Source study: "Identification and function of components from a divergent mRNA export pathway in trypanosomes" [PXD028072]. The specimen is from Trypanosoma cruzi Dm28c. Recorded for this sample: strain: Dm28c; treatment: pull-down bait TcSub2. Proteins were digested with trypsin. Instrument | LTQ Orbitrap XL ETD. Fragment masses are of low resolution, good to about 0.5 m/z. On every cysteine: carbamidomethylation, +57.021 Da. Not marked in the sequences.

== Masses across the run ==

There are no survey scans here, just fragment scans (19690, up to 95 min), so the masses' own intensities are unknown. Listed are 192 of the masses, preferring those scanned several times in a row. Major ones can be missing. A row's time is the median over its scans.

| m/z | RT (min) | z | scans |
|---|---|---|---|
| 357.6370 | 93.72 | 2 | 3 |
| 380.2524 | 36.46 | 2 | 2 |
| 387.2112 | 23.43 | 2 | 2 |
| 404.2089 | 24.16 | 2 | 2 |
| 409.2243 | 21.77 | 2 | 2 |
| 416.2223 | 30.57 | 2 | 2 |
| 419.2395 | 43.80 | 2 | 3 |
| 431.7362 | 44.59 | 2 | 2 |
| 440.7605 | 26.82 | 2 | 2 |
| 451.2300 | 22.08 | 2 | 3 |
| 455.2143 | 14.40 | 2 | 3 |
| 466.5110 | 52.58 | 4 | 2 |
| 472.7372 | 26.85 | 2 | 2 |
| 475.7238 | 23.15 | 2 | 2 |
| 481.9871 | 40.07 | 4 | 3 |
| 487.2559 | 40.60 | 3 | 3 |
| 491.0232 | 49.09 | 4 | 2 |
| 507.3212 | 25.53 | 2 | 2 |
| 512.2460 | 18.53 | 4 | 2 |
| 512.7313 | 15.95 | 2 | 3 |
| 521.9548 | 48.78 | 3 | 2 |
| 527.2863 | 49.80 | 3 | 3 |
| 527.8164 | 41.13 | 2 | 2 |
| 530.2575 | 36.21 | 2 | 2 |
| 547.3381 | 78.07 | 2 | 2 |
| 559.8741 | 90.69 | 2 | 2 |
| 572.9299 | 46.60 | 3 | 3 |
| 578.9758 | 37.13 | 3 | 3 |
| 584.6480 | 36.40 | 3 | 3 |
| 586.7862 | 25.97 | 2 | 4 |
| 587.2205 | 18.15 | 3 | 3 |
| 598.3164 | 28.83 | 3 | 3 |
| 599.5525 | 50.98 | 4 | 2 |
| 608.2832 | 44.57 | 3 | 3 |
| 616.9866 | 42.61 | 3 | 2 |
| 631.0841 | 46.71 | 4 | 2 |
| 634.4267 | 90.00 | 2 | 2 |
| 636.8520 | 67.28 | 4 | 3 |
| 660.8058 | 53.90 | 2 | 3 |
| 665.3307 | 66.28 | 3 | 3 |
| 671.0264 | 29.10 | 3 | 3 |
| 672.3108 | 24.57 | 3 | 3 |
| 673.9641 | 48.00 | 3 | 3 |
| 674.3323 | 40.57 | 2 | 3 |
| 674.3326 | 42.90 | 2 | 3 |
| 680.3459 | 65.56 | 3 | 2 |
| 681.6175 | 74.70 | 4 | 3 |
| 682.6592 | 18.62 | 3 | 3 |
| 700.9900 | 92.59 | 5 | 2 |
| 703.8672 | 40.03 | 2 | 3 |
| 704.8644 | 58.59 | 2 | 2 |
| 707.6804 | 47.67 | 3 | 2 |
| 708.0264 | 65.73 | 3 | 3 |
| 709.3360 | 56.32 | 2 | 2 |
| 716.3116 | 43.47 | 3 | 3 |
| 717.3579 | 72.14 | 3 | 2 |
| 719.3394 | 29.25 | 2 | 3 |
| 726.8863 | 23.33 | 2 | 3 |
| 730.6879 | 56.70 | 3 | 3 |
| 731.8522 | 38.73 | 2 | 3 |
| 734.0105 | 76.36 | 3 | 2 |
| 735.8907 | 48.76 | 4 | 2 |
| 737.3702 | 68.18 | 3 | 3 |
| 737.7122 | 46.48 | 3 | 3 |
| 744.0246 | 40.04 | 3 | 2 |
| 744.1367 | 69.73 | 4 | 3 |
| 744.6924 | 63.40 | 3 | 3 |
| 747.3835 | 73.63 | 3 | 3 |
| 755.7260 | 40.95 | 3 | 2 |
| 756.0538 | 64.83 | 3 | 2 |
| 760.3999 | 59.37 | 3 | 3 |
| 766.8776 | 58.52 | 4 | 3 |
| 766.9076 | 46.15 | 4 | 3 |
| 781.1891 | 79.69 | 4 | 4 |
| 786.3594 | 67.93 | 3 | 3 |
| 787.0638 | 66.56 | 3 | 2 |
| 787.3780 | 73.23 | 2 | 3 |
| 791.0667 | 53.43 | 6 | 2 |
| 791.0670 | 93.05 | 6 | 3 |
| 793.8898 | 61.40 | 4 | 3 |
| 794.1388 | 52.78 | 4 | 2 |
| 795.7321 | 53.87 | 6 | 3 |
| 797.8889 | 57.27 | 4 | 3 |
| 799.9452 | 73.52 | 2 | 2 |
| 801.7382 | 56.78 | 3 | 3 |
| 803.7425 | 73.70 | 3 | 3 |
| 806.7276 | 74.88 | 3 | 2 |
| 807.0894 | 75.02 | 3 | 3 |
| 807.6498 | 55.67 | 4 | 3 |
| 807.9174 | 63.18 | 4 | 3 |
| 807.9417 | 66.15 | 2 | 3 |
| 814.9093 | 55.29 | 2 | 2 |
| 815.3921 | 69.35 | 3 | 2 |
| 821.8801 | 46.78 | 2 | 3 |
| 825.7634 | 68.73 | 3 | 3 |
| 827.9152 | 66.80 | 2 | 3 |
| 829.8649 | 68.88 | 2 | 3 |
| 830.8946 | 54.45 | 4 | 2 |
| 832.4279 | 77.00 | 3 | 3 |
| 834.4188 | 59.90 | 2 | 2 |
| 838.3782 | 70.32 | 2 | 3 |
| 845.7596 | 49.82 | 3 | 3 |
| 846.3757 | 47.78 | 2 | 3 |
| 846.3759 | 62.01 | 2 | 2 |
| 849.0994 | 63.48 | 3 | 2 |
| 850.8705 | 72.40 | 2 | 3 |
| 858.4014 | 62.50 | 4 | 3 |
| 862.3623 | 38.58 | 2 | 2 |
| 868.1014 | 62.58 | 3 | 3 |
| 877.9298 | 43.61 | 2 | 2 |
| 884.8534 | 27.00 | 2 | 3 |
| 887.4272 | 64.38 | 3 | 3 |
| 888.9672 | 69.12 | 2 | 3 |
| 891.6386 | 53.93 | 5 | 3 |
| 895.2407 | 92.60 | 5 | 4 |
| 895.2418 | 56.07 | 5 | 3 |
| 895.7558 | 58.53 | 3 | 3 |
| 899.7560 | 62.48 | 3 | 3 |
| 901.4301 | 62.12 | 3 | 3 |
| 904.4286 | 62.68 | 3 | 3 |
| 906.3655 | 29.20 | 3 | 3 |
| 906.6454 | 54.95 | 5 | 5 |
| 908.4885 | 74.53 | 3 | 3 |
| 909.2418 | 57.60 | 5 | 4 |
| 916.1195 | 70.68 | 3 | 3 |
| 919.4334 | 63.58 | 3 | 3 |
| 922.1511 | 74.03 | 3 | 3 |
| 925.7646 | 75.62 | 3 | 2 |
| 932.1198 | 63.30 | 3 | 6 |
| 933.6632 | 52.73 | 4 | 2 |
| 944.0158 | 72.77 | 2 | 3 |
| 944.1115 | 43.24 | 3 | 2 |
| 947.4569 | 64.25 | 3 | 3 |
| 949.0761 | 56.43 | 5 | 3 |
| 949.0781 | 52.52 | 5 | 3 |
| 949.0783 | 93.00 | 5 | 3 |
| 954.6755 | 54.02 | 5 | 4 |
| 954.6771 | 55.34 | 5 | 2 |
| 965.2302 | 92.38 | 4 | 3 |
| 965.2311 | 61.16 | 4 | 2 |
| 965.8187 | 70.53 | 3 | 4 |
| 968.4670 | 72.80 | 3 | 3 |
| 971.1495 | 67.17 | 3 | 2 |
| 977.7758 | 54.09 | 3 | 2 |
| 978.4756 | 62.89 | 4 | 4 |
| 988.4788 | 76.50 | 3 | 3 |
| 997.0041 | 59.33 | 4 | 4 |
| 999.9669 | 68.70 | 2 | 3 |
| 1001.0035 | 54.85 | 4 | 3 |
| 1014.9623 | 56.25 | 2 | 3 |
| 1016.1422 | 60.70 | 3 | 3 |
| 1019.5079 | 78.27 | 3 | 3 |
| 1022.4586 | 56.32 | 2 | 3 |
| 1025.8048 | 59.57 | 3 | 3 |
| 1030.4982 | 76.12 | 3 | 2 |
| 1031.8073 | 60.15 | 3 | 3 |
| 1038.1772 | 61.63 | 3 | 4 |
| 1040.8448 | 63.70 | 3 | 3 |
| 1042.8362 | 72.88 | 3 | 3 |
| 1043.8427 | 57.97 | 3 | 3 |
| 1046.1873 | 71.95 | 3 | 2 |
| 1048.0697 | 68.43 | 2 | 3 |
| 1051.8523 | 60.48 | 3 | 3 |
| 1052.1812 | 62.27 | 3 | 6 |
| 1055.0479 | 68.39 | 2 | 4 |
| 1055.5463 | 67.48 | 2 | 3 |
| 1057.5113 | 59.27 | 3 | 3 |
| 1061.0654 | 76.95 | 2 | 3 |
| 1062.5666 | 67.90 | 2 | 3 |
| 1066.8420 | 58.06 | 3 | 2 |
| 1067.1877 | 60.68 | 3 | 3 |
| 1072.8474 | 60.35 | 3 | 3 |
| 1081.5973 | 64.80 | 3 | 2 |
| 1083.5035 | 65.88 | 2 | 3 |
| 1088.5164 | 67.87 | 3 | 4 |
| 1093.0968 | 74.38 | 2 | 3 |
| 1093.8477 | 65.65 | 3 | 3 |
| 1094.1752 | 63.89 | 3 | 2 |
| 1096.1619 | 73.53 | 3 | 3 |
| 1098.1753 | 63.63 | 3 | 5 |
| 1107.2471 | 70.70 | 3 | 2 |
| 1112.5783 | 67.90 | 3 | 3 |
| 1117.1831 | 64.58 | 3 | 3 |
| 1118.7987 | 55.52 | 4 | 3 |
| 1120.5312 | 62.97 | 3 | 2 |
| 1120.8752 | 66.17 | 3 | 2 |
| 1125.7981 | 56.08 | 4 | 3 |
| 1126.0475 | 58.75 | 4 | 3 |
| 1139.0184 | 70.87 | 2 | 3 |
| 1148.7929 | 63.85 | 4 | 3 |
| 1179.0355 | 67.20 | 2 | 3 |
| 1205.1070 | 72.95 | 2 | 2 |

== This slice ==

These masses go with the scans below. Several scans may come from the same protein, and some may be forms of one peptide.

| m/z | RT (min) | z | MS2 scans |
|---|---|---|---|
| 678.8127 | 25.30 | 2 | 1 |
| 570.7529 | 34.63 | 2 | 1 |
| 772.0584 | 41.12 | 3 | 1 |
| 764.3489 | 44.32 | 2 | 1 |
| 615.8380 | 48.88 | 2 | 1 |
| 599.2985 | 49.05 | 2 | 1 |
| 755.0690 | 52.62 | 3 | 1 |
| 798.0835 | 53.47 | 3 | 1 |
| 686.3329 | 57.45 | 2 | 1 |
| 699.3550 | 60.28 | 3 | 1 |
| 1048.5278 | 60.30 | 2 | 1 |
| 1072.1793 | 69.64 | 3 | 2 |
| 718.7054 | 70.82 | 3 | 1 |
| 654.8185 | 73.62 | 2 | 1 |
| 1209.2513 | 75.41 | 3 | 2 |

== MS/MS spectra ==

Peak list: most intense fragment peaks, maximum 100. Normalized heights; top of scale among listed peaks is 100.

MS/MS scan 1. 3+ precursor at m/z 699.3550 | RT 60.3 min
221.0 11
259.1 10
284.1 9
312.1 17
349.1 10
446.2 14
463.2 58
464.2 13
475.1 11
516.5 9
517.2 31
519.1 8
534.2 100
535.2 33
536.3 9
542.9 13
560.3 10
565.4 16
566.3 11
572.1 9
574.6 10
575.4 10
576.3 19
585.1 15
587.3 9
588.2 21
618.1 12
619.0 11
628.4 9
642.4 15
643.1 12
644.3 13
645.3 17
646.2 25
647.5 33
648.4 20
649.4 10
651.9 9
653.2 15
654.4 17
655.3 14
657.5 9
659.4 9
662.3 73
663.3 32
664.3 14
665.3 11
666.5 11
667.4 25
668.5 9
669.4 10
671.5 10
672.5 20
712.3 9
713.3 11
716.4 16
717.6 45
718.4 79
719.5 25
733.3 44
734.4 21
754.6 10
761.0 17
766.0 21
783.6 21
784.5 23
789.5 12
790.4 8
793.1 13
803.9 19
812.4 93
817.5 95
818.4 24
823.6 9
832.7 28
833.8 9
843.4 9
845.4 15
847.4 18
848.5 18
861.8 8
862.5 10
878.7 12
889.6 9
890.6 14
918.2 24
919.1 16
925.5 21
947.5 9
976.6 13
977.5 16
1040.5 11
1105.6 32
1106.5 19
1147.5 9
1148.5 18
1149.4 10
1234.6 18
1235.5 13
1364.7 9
Top candidate: LPLPILAEEEEEAQANSSR
Reliability: 99%
Protein: Protein kinase (TCDM_00860, V5BAT3)
Peak labels:
534.2,y(5)
817.5,b(15)++
718.4,b(7)
662.3,y(6)
463.2,y(4)
717.6,b(13)++
733.3,y(7)
535.2,y(5) isotope
647.5,b(6)
663.3,y(6) isotope
1105.6,b(10)
517.2,y(5)-NH3
719.5,b(7) isotope
918.2,b(17)++
734.4,y(7) isotope
1106.5,b(10) isotope
1234.6,b(11)
847.4,b(8)
645.3,y(6)-NH3
845.4,y(8)-NH3
446.2,y(4)-NH3
976.6,b(9)
464.2,y(4) isotope
644.3,y(6)-H2O
1235.5,b(11) isotope
618.1,b(11)++
349.1,y(3)

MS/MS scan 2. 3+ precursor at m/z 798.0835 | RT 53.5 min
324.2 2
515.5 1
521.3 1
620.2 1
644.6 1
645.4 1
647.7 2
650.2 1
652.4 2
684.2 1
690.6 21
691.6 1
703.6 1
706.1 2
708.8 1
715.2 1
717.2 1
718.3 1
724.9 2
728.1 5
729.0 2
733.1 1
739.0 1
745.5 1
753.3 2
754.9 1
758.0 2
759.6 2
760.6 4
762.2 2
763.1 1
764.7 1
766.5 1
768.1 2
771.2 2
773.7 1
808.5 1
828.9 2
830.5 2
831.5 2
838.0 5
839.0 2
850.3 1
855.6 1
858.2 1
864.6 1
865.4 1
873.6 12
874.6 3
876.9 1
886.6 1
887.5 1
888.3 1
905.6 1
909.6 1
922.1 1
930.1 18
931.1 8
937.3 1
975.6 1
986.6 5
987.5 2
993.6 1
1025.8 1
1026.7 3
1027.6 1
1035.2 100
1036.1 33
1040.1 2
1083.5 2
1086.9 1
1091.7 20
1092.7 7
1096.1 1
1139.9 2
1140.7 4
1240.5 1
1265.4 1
Top candidate: LPLPILAEEEEEAQANSSRPAK
Reliability: 99%
Protein: Protein kinase (TCDM_00860, V5BAT3)
Peak labels:
1035.2,y(19)++
690.6,y(19)+++ or a(7)
1091.7,y(20)++
930.1,y(17)++
873.6,y(16)++
986.6,y(18)++
838.0,y(15)++
728.1,y(20)+++
760.6,y(21)+++
830.5,y(8)
324.2,b(3)
759.6,y(7)
1139.9,y(21)++
831.5,y(8) isotope

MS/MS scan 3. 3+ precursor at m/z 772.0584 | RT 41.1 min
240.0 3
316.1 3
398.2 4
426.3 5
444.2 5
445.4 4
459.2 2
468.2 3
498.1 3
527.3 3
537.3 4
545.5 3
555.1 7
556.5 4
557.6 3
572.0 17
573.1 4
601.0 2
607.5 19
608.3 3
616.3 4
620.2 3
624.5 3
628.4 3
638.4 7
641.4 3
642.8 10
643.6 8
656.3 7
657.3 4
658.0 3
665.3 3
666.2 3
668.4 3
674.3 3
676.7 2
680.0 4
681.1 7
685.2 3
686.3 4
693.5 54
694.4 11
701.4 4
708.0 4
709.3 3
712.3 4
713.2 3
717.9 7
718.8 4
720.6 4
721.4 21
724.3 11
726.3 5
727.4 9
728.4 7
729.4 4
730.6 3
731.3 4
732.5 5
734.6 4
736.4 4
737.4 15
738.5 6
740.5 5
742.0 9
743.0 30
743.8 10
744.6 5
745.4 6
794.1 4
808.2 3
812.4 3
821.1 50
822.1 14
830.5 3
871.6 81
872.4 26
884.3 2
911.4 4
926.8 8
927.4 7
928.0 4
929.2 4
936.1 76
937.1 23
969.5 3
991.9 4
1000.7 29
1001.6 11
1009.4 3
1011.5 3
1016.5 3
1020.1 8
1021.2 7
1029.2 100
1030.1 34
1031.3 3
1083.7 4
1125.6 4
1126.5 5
Top candidate: SGIGEETVGVTAAPQSEEQLRR
Reliability: 98%
Protein: a variant or close relative of Protein kinase (TCDM_00860, V5BAT3)
Peak labels:
1029.2,y(19)++
871.6,y(16)++
936.1,y(17)++ or b(19)++
693.5,y(12)++
821.1,y(15)++
743.0,y(13)++ or b(16)++
1000.7,y(18)++
607.5,y(10)++
572.0,y(9)++
724.3,y(20)+++
642.8,y(11)++
701.4,y(5)
674.3,b(7)

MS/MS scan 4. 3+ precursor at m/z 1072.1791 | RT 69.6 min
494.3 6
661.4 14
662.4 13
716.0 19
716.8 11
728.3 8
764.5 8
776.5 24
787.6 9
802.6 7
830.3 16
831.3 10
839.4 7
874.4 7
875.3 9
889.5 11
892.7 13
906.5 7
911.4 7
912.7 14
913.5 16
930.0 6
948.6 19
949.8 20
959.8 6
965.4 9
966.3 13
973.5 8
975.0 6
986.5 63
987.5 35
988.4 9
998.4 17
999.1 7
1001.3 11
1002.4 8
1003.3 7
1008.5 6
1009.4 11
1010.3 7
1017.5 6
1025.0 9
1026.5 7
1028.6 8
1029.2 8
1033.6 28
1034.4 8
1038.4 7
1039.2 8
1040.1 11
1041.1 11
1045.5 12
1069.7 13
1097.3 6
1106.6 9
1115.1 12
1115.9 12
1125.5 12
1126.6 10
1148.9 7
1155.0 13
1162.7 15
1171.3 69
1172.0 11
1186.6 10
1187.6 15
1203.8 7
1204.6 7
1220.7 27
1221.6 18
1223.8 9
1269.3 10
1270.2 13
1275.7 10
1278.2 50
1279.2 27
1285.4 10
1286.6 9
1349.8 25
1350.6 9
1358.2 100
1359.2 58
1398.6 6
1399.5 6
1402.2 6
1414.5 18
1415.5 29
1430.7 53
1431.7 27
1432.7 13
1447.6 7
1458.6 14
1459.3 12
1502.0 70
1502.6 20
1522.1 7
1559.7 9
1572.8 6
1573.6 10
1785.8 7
Top candidate: LVSSLCDVCDAVAHQEPFEAPLDIEMLR
Reliability: 99%
Protein: Protein kinase (TCDM_00860, V5BAT3)
Peak labels:
1358.2,y(23)++
1502.0,y(26)++
1171.3,y(20)++
986.5,y(8)
1430.7,y(12)
1278.2,y(22)++
987.5,y(8) isotope
1033.6,y(18)++
1220.7,y(21)++ or b(11)
1431.7,y(12) isotope
776.5,y(6)
948.6,y(16)++
716.0,y(12)++
998.4,y(17)++
661.4,y(5)
1458.6,y(25)++
1115.1,b(20)++
889.5,y(7)
1186.6,y(10)
1559.7,y(13)
764.5,b(14)++
874.4,b(8)
1398.6,b(25)++

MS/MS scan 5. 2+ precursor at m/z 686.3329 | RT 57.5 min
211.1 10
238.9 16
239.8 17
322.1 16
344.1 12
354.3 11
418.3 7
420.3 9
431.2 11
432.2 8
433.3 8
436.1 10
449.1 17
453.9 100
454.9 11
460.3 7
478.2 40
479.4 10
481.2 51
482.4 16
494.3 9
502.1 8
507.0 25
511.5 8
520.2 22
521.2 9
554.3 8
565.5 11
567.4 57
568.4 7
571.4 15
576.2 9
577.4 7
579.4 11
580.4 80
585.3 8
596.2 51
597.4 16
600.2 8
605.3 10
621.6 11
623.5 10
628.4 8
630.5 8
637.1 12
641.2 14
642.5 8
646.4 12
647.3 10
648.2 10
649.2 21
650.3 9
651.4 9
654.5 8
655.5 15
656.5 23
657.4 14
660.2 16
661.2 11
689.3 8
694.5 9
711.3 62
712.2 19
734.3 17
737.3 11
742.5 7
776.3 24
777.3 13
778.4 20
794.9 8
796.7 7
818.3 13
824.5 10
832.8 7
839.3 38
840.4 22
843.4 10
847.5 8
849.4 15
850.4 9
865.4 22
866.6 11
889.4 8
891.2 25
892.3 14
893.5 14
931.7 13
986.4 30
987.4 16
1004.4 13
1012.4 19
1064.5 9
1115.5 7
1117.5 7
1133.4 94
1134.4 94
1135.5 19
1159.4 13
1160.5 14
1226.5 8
Top candidate: none found

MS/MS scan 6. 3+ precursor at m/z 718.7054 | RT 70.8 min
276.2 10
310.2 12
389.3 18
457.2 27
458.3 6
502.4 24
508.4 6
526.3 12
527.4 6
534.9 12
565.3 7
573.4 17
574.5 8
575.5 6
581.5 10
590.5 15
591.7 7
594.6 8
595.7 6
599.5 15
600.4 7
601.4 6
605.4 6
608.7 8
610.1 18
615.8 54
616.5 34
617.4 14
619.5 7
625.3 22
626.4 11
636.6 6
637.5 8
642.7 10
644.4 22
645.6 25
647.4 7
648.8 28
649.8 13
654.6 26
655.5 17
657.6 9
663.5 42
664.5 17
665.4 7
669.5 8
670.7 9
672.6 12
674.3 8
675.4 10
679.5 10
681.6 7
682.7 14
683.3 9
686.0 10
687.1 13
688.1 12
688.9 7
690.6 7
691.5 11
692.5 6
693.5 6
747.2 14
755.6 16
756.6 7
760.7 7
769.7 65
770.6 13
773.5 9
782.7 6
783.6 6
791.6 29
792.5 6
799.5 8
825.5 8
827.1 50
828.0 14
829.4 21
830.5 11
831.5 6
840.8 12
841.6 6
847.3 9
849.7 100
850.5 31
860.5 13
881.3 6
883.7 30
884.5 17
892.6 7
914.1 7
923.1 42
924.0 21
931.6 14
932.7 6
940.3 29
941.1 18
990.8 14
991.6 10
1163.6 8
Top candidate: [Gln->pyro-Glu]-QVVFCVLQEHASEAALLTR
Reliability: 99%
Protein: Protein kinase (TCDM_00860, V5BAT3)
Peak labels:
849.7,y(15)++
769.7,y(14)++
615.8,y(16)+++
827.1,b(15)++
663.5,y(12)++
923.1,y(16)++
883.7,b(16)++
940.3,b(17)++
791.6,b(14)++
457.2,b(4)
502.4,y(4)
644.4,y(6)
829.4,b(7)
389.3,y(3)
573.4,y(5)
599.5,y(11)++
990.8,b(18)++
860.5,y(8)
310.2,b(3)
534.9,y(10)++ or b(9)-H2O++
830.5,b(7) isotope
691.5,b(12)++
276.2,y(2)
773.5,y(7)
574.5,y(5) isotope
458.3,b(4) isotope

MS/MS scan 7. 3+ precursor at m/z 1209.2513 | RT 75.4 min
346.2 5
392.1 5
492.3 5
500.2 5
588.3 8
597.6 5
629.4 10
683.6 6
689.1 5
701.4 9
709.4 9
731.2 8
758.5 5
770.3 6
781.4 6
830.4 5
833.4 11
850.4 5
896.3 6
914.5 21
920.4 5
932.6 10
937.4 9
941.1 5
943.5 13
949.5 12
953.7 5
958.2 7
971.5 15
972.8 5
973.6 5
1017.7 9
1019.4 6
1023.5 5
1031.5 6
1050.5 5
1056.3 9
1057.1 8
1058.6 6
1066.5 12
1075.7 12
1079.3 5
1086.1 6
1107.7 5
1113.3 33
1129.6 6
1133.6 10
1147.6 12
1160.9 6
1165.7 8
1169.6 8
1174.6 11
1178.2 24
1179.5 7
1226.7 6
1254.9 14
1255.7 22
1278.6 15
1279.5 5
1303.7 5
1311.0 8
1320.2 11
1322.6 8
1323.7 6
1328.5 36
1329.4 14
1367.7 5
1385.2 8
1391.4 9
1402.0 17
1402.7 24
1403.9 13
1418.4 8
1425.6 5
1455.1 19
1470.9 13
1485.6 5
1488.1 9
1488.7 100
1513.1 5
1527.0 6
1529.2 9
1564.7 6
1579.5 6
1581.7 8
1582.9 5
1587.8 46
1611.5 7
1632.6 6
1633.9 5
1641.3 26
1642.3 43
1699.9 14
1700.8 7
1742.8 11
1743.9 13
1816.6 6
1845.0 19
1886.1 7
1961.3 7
Top candidate: GGIFPTPTSLPSVFPESAVCCVNCVTFENLPTK
Reliability: 90%
Protein: a variant or close relative of Protein kinase (TCDM_00860, V5BAT3)
Peak labels:
1328.5,y(23)++
1113.3,y(19)++
1641.3,b(30)++
1402.0,b(14)
971.5,b(10)
1254.9,b(13)
1699.9,y(30)++
943.5,b(19)++
949.5,y(8)
932.6,y(8)-NH3
701.4,y(6)
1322.6,y(11)
1581.7,y(13)
1564.7,y(13)-NH3
1632.6,b(30)-H2O++
683.6,y(6)-H2O
1323.7,y(11) isotope
953.7,b(10)-H2O

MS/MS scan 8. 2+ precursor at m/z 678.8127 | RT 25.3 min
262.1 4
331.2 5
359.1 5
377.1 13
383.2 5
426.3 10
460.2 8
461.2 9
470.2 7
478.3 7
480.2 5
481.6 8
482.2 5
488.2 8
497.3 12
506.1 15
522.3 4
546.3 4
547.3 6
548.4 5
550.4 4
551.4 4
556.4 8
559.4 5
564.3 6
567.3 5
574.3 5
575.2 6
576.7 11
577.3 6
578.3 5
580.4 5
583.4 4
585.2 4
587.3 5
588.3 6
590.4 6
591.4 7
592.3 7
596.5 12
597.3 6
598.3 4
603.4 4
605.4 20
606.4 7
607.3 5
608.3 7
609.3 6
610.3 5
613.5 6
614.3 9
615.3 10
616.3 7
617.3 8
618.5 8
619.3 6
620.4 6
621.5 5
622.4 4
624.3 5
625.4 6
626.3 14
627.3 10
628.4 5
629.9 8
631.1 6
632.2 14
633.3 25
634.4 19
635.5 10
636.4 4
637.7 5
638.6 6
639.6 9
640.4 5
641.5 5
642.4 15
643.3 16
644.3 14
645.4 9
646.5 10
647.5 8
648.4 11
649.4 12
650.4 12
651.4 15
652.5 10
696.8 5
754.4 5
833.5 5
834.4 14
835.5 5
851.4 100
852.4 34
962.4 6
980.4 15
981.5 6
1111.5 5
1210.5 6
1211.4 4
Top candidate: FGGDEPQENHVK
Reliability: 99%
Protein: Protein kinase (TCDM_00860, V5BAT3)
Peak labels:
851.4,y(7)
852.4,y(7) isotope
605.4,y(11)++
980.4,y(8)
506.1,b(5)
834.4,y(7)-NH3
626.3,y(5)
377.1,b(4)
497.3,y(4)
576.7,y(10)++
426.3,y(7)++
488.2,b(5)-H2O
608.3,y(5)-H2O
575.2,a(6)
962.4,y(8)-H2O
1210.5,b(11)
981.5,y(8) isotope
1111.5,b(10)
383.2,y(3)
359.1,b(4)-H2O
835.5,y(7)-NH3 isotope
754.4,y(6)
480.2,y(4)-NH3
1211.4,b(11) isotope
262.1,b(3)
585.2,b(6)-H2O

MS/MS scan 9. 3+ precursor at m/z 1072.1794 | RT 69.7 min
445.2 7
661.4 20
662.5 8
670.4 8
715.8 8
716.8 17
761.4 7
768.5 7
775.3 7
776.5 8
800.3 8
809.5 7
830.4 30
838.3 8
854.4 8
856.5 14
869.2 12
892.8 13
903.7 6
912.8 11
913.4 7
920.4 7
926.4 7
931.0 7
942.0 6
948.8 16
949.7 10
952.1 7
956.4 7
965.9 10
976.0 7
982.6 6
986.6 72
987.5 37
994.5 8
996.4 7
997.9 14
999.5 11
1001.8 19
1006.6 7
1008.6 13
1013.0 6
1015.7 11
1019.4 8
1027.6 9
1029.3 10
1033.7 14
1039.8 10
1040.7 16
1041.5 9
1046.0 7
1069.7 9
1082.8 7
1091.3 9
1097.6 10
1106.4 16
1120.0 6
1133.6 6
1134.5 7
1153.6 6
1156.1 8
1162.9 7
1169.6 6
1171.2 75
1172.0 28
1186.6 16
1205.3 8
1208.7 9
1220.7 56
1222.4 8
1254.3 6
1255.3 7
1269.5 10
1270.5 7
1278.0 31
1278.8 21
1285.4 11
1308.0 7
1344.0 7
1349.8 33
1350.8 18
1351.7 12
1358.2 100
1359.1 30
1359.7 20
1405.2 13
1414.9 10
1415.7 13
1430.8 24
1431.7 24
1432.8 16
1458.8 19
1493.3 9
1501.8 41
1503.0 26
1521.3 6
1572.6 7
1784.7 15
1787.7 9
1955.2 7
The same precursor as scan 4 and at about the same time. The peaks in common include scan 4's y(10), y(12), y(16)++, y(17)++, y(18)++, y(20)++, y(23)++ and y(26)++.
Top candidate: LVSSLCDVCDAVAHQEPFEAPLDIEMLR
Reliability: 99%
Protein: Protein kinase (TCDM_00860, V5BAT3)
Peak labels:
1358.2,y(23)++
1171.2,y(20)++
986.6,y(8)
1220.7,y(21)++
1501.8,y(26)++
987.5,y(8) isotope
1278.0,b(23)++ or y(22)++
1431.7,y(12) isotope
1430.8,y(12)
661.4,y(5)
1001.8,y(26)+++
1186.6,y(10)
948.8,y(16)++
1784.7,b(16)
1033.7,y(18)++
856.5,b(8)-H2O
997.9,y(17)++
892.8,b(16)++
912.8,y(15)++
1414.9,y(24)++
1091.3,y(19)++
662.5,y(5) isotope
776.5,y(6)
775.3,b(7)
445.2,y(7)++
1169.6,y(10)-NH3

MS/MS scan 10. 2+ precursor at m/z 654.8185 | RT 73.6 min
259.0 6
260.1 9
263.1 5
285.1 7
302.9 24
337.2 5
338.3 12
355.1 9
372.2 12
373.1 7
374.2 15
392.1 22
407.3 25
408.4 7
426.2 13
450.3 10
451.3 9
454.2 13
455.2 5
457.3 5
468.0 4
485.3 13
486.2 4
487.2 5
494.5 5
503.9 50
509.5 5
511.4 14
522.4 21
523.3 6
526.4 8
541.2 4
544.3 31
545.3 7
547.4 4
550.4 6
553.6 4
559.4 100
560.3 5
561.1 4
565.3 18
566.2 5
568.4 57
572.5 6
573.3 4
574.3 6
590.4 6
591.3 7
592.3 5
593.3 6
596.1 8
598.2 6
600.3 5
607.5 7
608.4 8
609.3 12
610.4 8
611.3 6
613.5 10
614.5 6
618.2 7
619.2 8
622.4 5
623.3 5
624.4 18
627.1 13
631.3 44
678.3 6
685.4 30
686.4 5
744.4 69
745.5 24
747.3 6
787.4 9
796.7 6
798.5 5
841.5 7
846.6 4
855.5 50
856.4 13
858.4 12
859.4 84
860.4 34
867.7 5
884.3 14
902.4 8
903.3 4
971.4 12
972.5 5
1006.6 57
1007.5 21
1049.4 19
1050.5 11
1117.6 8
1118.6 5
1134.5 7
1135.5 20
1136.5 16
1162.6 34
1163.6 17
Top candidate: [Acetyl]-MEFDLSHFLK
Reliability: 99%
Protein: Signal recognition particle subunit SRP68 (TCDM_02774, V5BV06)
Peak labels:
559.4,y(9)-H2O++
859.4,y(7)
744.4,y(6)
568.4,y(9)++
1006.6,y(8)
503.9,y(8)++
631.3,y(5)
1162.6,b(9)
860.4,y(7) isotope
544.3,y(4)
407.3,y(3)
745.5,y(6) isotope
302.9,b(2)
1007.5,y(8) isotope
1135.5,y(9)
1049.4,b(8)
565.3,b(4)
1163.6,b(9) isotope
1136.5,y(9) isotope
884.3,b(7)-H2O
1050.5,b(8) isotope
450.3,b(3)
260.1,y(2)
902.4,b(7)
526.4,y(4)-H2O
1117.6,y(9)-H2O
545.3,y(4) isotope
1134.5,a(9)
408.4,y(3) isotope
841.5,y(7)-H2O
285.1,b(2)-H2O
678.3,b(5)
747.3,b(6)-H2O
566.2,b(4) isotope
1118.6,y(9)-H2O isotope
903.3,b(7) isotope

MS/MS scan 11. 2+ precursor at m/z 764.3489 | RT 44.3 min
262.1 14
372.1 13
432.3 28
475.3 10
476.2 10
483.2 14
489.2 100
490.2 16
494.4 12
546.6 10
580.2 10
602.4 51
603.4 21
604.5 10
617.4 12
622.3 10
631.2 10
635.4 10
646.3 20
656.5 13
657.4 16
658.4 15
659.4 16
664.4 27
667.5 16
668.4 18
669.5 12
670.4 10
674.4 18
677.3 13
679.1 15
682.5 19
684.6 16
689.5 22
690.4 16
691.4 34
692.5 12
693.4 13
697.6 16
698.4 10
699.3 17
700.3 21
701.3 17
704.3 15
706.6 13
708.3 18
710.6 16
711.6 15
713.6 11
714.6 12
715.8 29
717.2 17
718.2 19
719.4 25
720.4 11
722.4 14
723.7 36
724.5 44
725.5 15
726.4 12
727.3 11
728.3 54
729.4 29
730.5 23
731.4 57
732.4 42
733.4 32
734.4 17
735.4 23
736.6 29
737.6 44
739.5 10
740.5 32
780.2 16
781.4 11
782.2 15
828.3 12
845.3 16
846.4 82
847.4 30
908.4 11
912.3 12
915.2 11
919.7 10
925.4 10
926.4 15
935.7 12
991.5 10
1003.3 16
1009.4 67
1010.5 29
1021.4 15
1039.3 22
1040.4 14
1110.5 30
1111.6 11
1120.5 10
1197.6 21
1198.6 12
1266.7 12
Top candidate: AGSDSTYDEIGGLSR
Reliability: 99%
Protein: Proteasome regulatory ATPase subunit 2 (TCDM_02904, V5BKL6)
Peak labels:
489.2,y(5)
846.4,y(8)
1009.4,y(9)
731.4,y(7)
602.4,y(6)
1110.5,y(10)
847.4,y(8) isotope
1010.5,y(9) isotope
432.3,y(4)
1197.6,y(11)
700.3,y(13)++
603.4,y(6) isotope
490.2,y(5) isotope
262.1,y(2)
1198.6,y(11) isotope
1111.6,y(10) isotope

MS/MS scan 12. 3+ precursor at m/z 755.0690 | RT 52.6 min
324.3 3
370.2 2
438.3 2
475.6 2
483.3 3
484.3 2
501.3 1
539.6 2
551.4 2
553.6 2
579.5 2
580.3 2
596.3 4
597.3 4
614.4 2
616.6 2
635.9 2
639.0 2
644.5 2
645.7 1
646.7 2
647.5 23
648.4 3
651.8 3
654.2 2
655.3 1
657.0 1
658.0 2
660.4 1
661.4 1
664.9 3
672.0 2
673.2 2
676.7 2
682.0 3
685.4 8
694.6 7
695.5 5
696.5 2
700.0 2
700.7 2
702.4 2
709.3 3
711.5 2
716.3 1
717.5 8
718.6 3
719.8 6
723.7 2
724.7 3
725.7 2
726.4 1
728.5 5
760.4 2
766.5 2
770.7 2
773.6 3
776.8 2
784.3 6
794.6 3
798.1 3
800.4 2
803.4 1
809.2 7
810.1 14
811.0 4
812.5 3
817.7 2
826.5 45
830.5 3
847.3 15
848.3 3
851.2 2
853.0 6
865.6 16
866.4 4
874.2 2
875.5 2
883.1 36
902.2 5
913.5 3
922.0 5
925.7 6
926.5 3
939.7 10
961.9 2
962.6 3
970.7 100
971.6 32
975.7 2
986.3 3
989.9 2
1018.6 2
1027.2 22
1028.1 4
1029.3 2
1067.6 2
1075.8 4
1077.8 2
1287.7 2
Top candidate: LPLPILAEEEEAQANSSRPAK
Reliability: 99%
Protein: a variant or close relative of Protein kinase (TCDM_00860, V5BAT3)
Peak labels:
970.7,y(18)++
647.5,b(6)
1027.2,y(19)++
865.6,y(16)++
847.3,b(8)
810.1,b(15)++
685.4,y(19)+++
922.0,y(17)++
1075.8,y(20)++
773.6,y(14)++
812.5,y(8)-H2O
324.3,b(3)
848.3,b(8) isotope
648.4,b(6) isotope
830.5,y(8)

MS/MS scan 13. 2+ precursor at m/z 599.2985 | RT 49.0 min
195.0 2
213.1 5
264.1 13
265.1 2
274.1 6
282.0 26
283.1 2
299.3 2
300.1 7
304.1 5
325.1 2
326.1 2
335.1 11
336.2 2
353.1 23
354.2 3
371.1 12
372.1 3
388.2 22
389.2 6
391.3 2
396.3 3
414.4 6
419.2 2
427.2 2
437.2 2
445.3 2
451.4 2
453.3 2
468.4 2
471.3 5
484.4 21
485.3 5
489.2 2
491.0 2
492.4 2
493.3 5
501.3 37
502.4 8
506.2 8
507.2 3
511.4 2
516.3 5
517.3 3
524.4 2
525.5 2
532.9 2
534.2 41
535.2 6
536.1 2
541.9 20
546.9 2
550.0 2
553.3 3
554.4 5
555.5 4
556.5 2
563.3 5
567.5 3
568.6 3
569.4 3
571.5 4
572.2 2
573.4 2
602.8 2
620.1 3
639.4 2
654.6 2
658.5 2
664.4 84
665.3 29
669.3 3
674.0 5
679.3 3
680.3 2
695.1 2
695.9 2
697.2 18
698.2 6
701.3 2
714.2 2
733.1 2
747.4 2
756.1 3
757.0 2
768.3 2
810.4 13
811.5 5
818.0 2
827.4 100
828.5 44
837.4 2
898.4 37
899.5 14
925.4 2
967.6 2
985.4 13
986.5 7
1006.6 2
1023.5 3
Top candidate: DPSAYYLNVR
Reliability: 99%
Protein: Protein kinase (TCDM_00860, V5BAT3)
Peak labels:
827.4,y(6)
664.4,y(5)
828.5,y(6) isotope
534.2,b(5)
501.3,y(4)
898.4,y(7)
665.3,y(5) isotope
282.0,b(3)-H2O
353.1,b(4)-H2O
388.2,y(3)
541.9,y(9)++
697.2,b(6)
899.5,y(7) isotope
810.4,b(7) or y(6)-NH3
985.4,y(8)
371.1,b(4)
506.2,a(5)
502.4,y(4) isotope
300.1,b(3)
986.5,y(8) isotope
535.2,b(5) isotope
698.2,b(6) isotope
274.1,y(2)
389.2,y(3) isotope
213.1,b(2)
1023.5,b(9)
669.3,a(6)
354.2,b(4)-H2O isotope
679.3,b(6)-H2O
372.1,b(4) isotope
195.0,b(2)-H2O

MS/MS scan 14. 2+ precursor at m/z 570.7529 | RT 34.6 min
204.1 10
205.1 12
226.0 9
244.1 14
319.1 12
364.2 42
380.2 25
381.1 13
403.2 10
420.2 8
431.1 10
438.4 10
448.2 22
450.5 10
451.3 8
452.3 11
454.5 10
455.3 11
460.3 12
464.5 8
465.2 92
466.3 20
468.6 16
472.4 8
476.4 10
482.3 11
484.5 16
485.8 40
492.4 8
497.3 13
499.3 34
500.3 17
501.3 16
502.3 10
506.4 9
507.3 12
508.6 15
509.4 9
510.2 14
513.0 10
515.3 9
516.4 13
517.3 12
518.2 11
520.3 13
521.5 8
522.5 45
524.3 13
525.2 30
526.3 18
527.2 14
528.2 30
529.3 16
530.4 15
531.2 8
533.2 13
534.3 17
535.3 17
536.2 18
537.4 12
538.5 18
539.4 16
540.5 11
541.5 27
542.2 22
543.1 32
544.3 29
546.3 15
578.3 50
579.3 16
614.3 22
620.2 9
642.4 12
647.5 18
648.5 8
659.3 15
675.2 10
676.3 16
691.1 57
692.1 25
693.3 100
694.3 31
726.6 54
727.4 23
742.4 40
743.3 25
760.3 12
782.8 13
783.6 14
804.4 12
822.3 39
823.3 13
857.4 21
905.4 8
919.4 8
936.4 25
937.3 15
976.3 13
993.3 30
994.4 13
Top candidate: FGNEDLTCGK
Reliability: 99%
Protein: Protein kinase (TCDM_00860, V5BAT3)
Peak labels:
693.3,y(6)
465.2,y(4)
578.3,y(5)
364.2,y(3)
822.3,y(7)
694.3,y(6) isotope
936.4,y(8)
448.2,b(4)
466.3,y(4) isotope
676.3,b(6)
579.3,y(5) isotope
976.3,b(9)-H2O
497.3,y(9)++
823.3,y(7) isotope
319.1,b(3)
760.3,b(7)-NH3
205.1,b(2)
204.1,y(2)
431.1,b(4)-NH3

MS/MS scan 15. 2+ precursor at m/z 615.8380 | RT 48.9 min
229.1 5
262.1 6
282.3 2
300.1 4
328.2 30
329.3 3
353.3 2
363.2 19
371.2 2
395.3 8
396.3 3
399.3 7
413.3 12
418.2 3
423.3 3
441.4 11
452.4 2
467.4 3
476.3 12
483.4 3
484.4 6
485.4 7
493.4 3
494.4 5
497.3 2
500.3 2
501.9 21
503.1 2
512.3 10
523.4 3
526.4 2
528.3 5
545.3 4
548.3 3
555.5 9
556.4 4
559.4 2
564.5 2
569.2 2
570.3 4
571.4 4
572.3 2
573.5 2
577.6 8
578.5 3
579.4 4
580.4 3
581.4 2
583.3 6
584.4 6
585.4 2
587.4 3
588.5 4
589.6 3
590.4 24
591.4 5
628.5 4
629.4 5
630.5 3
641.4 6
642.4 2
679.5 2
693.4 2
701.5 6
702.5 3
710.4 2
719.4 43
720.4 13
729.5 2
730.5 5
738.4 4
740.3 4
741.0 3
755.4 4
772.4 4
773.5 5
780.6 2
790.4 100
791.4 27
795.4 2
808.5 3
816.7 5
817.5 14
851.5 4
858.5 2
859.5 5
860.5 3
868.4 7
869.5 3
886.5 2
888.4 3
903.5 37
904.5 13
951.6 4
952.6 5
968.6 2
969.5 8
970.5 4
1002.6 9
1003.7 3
Top candidate: LDVIAENLTSR
Reliability: 99%
Protein: Protein kinase (TCDM_00860, V5BAT3)
Peak labels:
790.4,y(7)
719.4,y(6)
903.5,y(8)
328.2,b(3)
791.4,y(7) isotope
590.4,y(5)
501.9,y(9)++
363.2,y(3)
720.4,y(6) isotope
904.5,y(8) isotope
413.3,a(4)
476.3,y(4)
441.4,b(4)
512.3,b(5)
1002.6,y(9)
969.5,b(9)
868.4,b(8)
262.1,y(2)
641.4,b(6)
591.4,y(5) isotope
229.1,b(2)
772.4,y(7)-H2O
951.6,b(9)-H2O
755.4,b(7)
970.5,b(9) isotope
851.5,b(8)-NH3
738.4,b(7)-NH3
869.5,b(8) isotope
423.3,b(4)-H2O
1003.7,y(9) isotope
642.4,b(6) isotope
886.5,y(8)-NH3

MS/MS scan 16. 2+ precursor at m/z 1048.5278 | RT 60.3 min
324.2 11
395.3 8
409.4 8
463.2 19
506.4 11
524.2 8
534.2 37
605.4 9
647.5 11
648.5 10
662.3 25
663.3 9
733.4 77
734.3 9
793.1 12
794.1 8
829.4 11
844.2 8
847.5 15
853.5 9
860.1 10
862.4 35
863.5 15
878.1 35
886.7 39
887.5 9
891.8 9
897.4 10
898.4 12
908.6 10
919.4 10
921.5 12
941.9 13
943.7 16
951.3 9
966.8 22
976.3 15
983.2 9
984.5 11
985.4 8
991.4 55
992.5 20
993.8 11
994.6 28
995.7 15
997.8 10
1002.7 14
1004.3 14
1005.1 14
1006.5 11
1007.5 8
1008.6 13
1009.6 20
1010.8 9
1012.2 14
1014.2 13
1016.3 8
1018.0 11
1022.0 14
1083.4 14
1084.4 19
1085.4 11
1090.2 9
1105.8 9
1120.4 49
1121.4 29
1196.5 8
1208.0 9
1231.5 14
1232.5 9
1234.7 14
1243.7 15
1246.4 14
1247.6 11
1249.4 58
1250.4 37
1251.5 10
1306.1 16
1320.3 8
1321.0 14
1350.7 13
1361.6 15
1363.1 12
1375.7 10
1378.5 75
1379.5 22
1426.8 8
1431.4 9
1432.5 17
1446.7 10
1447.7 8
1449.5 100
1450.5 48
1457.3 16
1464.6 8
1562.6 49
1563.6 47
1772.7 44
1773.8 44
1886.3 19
The same neutral mass as scan 1, at another charge and at about the same time. Recurring here: scan 1's b(6), b(8), b(9), b(11), y(4), y(6) and y(7).
Top candidate: LPLPILAEEEEEAQANSSR
Reliability: 99%
Protein: Protein kinase (TCDM_00860, V5BAT3)
Peak labels:
1449.5,y(13)
733.4,y(7)
1378.5,y(12)
1249.4,y(11)
991.4,y(9)
1562.6,y(14)
1120.4,y(10)
1450.5,y(13) isotope
1563.6,y(14) isotope
1773.8,y(16) isotope
1772.7,y(16)
886.7,y(16)++
1250.4,y(11) isotope
534.2,y(5) or b(5)
862.4,y(8)
1121.4,y(10) isotope
662.3,y(6)
1379.5,y(12) isotope
992.5,y(9) isotope
463.2,y(4)
1432.5,y(13)-NH3
943.7,y(17)++
847.5,b(8)
863.5,y(8) isotope
976.3,b(9)
1234.7,b(11)
1231.5,y(11)-H2O
324.2,b(3)
506.4,a(5)
647.5,b(6)
829.4,b(8)-H2O
663.3,y(6) isotope
1232.5,y(11)-H2O isotope
734.3,y(7) isotope
844.2,y(8)-H2O

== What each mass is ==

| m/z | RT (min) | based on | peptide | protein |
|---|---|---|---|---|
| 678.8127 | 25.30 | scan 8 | FGGDEPQENHVK | Protein kinase (V5BAT3) |
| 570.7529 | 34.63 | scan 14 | FGNEDLTCGK | Protein kinase (V5BAT3) |
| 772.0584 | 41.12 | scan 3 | SGIGEETVGVTAAPQSEEQLRR | a variant or close relative of Protein kinase (V5BAT3) |
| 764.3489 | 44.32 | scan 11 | AGSDSTYDEIGGLSR | Proteasome regulatory ATPase subunit 2 (V5BKL6) |
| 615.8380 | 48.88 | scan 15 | LDVIAENLTSR | Protein kinase (V5BAT3) |
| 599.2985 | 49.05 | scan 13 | DPSAYYLNVR | Protein kinase (V5BAT3) |
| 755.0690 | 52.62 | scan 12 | LPLPILAEEEEAQANSSRPAK | a variant or close relative of Protein kinase (V5BAT3) |
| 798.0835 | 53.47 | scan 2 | LPLPILAEEEEEAQANSSRPAK | Protein kinase (V5BAT3) |
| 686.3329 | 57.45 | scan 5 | not assigned | - |
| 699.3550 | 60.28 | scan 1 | LPLPILAEEEEEAQANSSR | Protein kinase (V5BAT3) |
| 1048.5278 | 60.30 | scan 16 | LPLPILAEEEEEAQANSSR | Protein kinase (V5BAT3) |
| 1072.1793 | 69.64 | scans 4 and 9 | LVSSLCDVCDAVAHQEPFEAPLDIEMLR | Protein kinase (V5BAT3) |
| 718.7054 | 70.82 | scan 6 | [Gln->pyro-Glu]-QVVFCVLQEHASEAALLTR | Protein kinase (V5BAT3) |
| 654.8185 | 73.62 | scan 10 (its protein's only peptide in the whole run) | [Acetyl]-MEFDLSHFLK | Signal recognition particle subunit SRP68 (V5BV06) (rests on one peptide) |
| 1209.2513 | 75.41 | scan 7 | GGIFPTPTSLPSVFPESAVCCVNCVTFENLPTK | a variant or close relative of Protein kinase (V5BAT3) |

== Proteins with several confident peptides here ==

- Scans 1, 2, 3, 4, 6, 7, 8, 9, 12, 13, 14, 15 and 16: 11 peptides of Protein kinase (TCDM_00860, V5BAT3) or of its close relatives.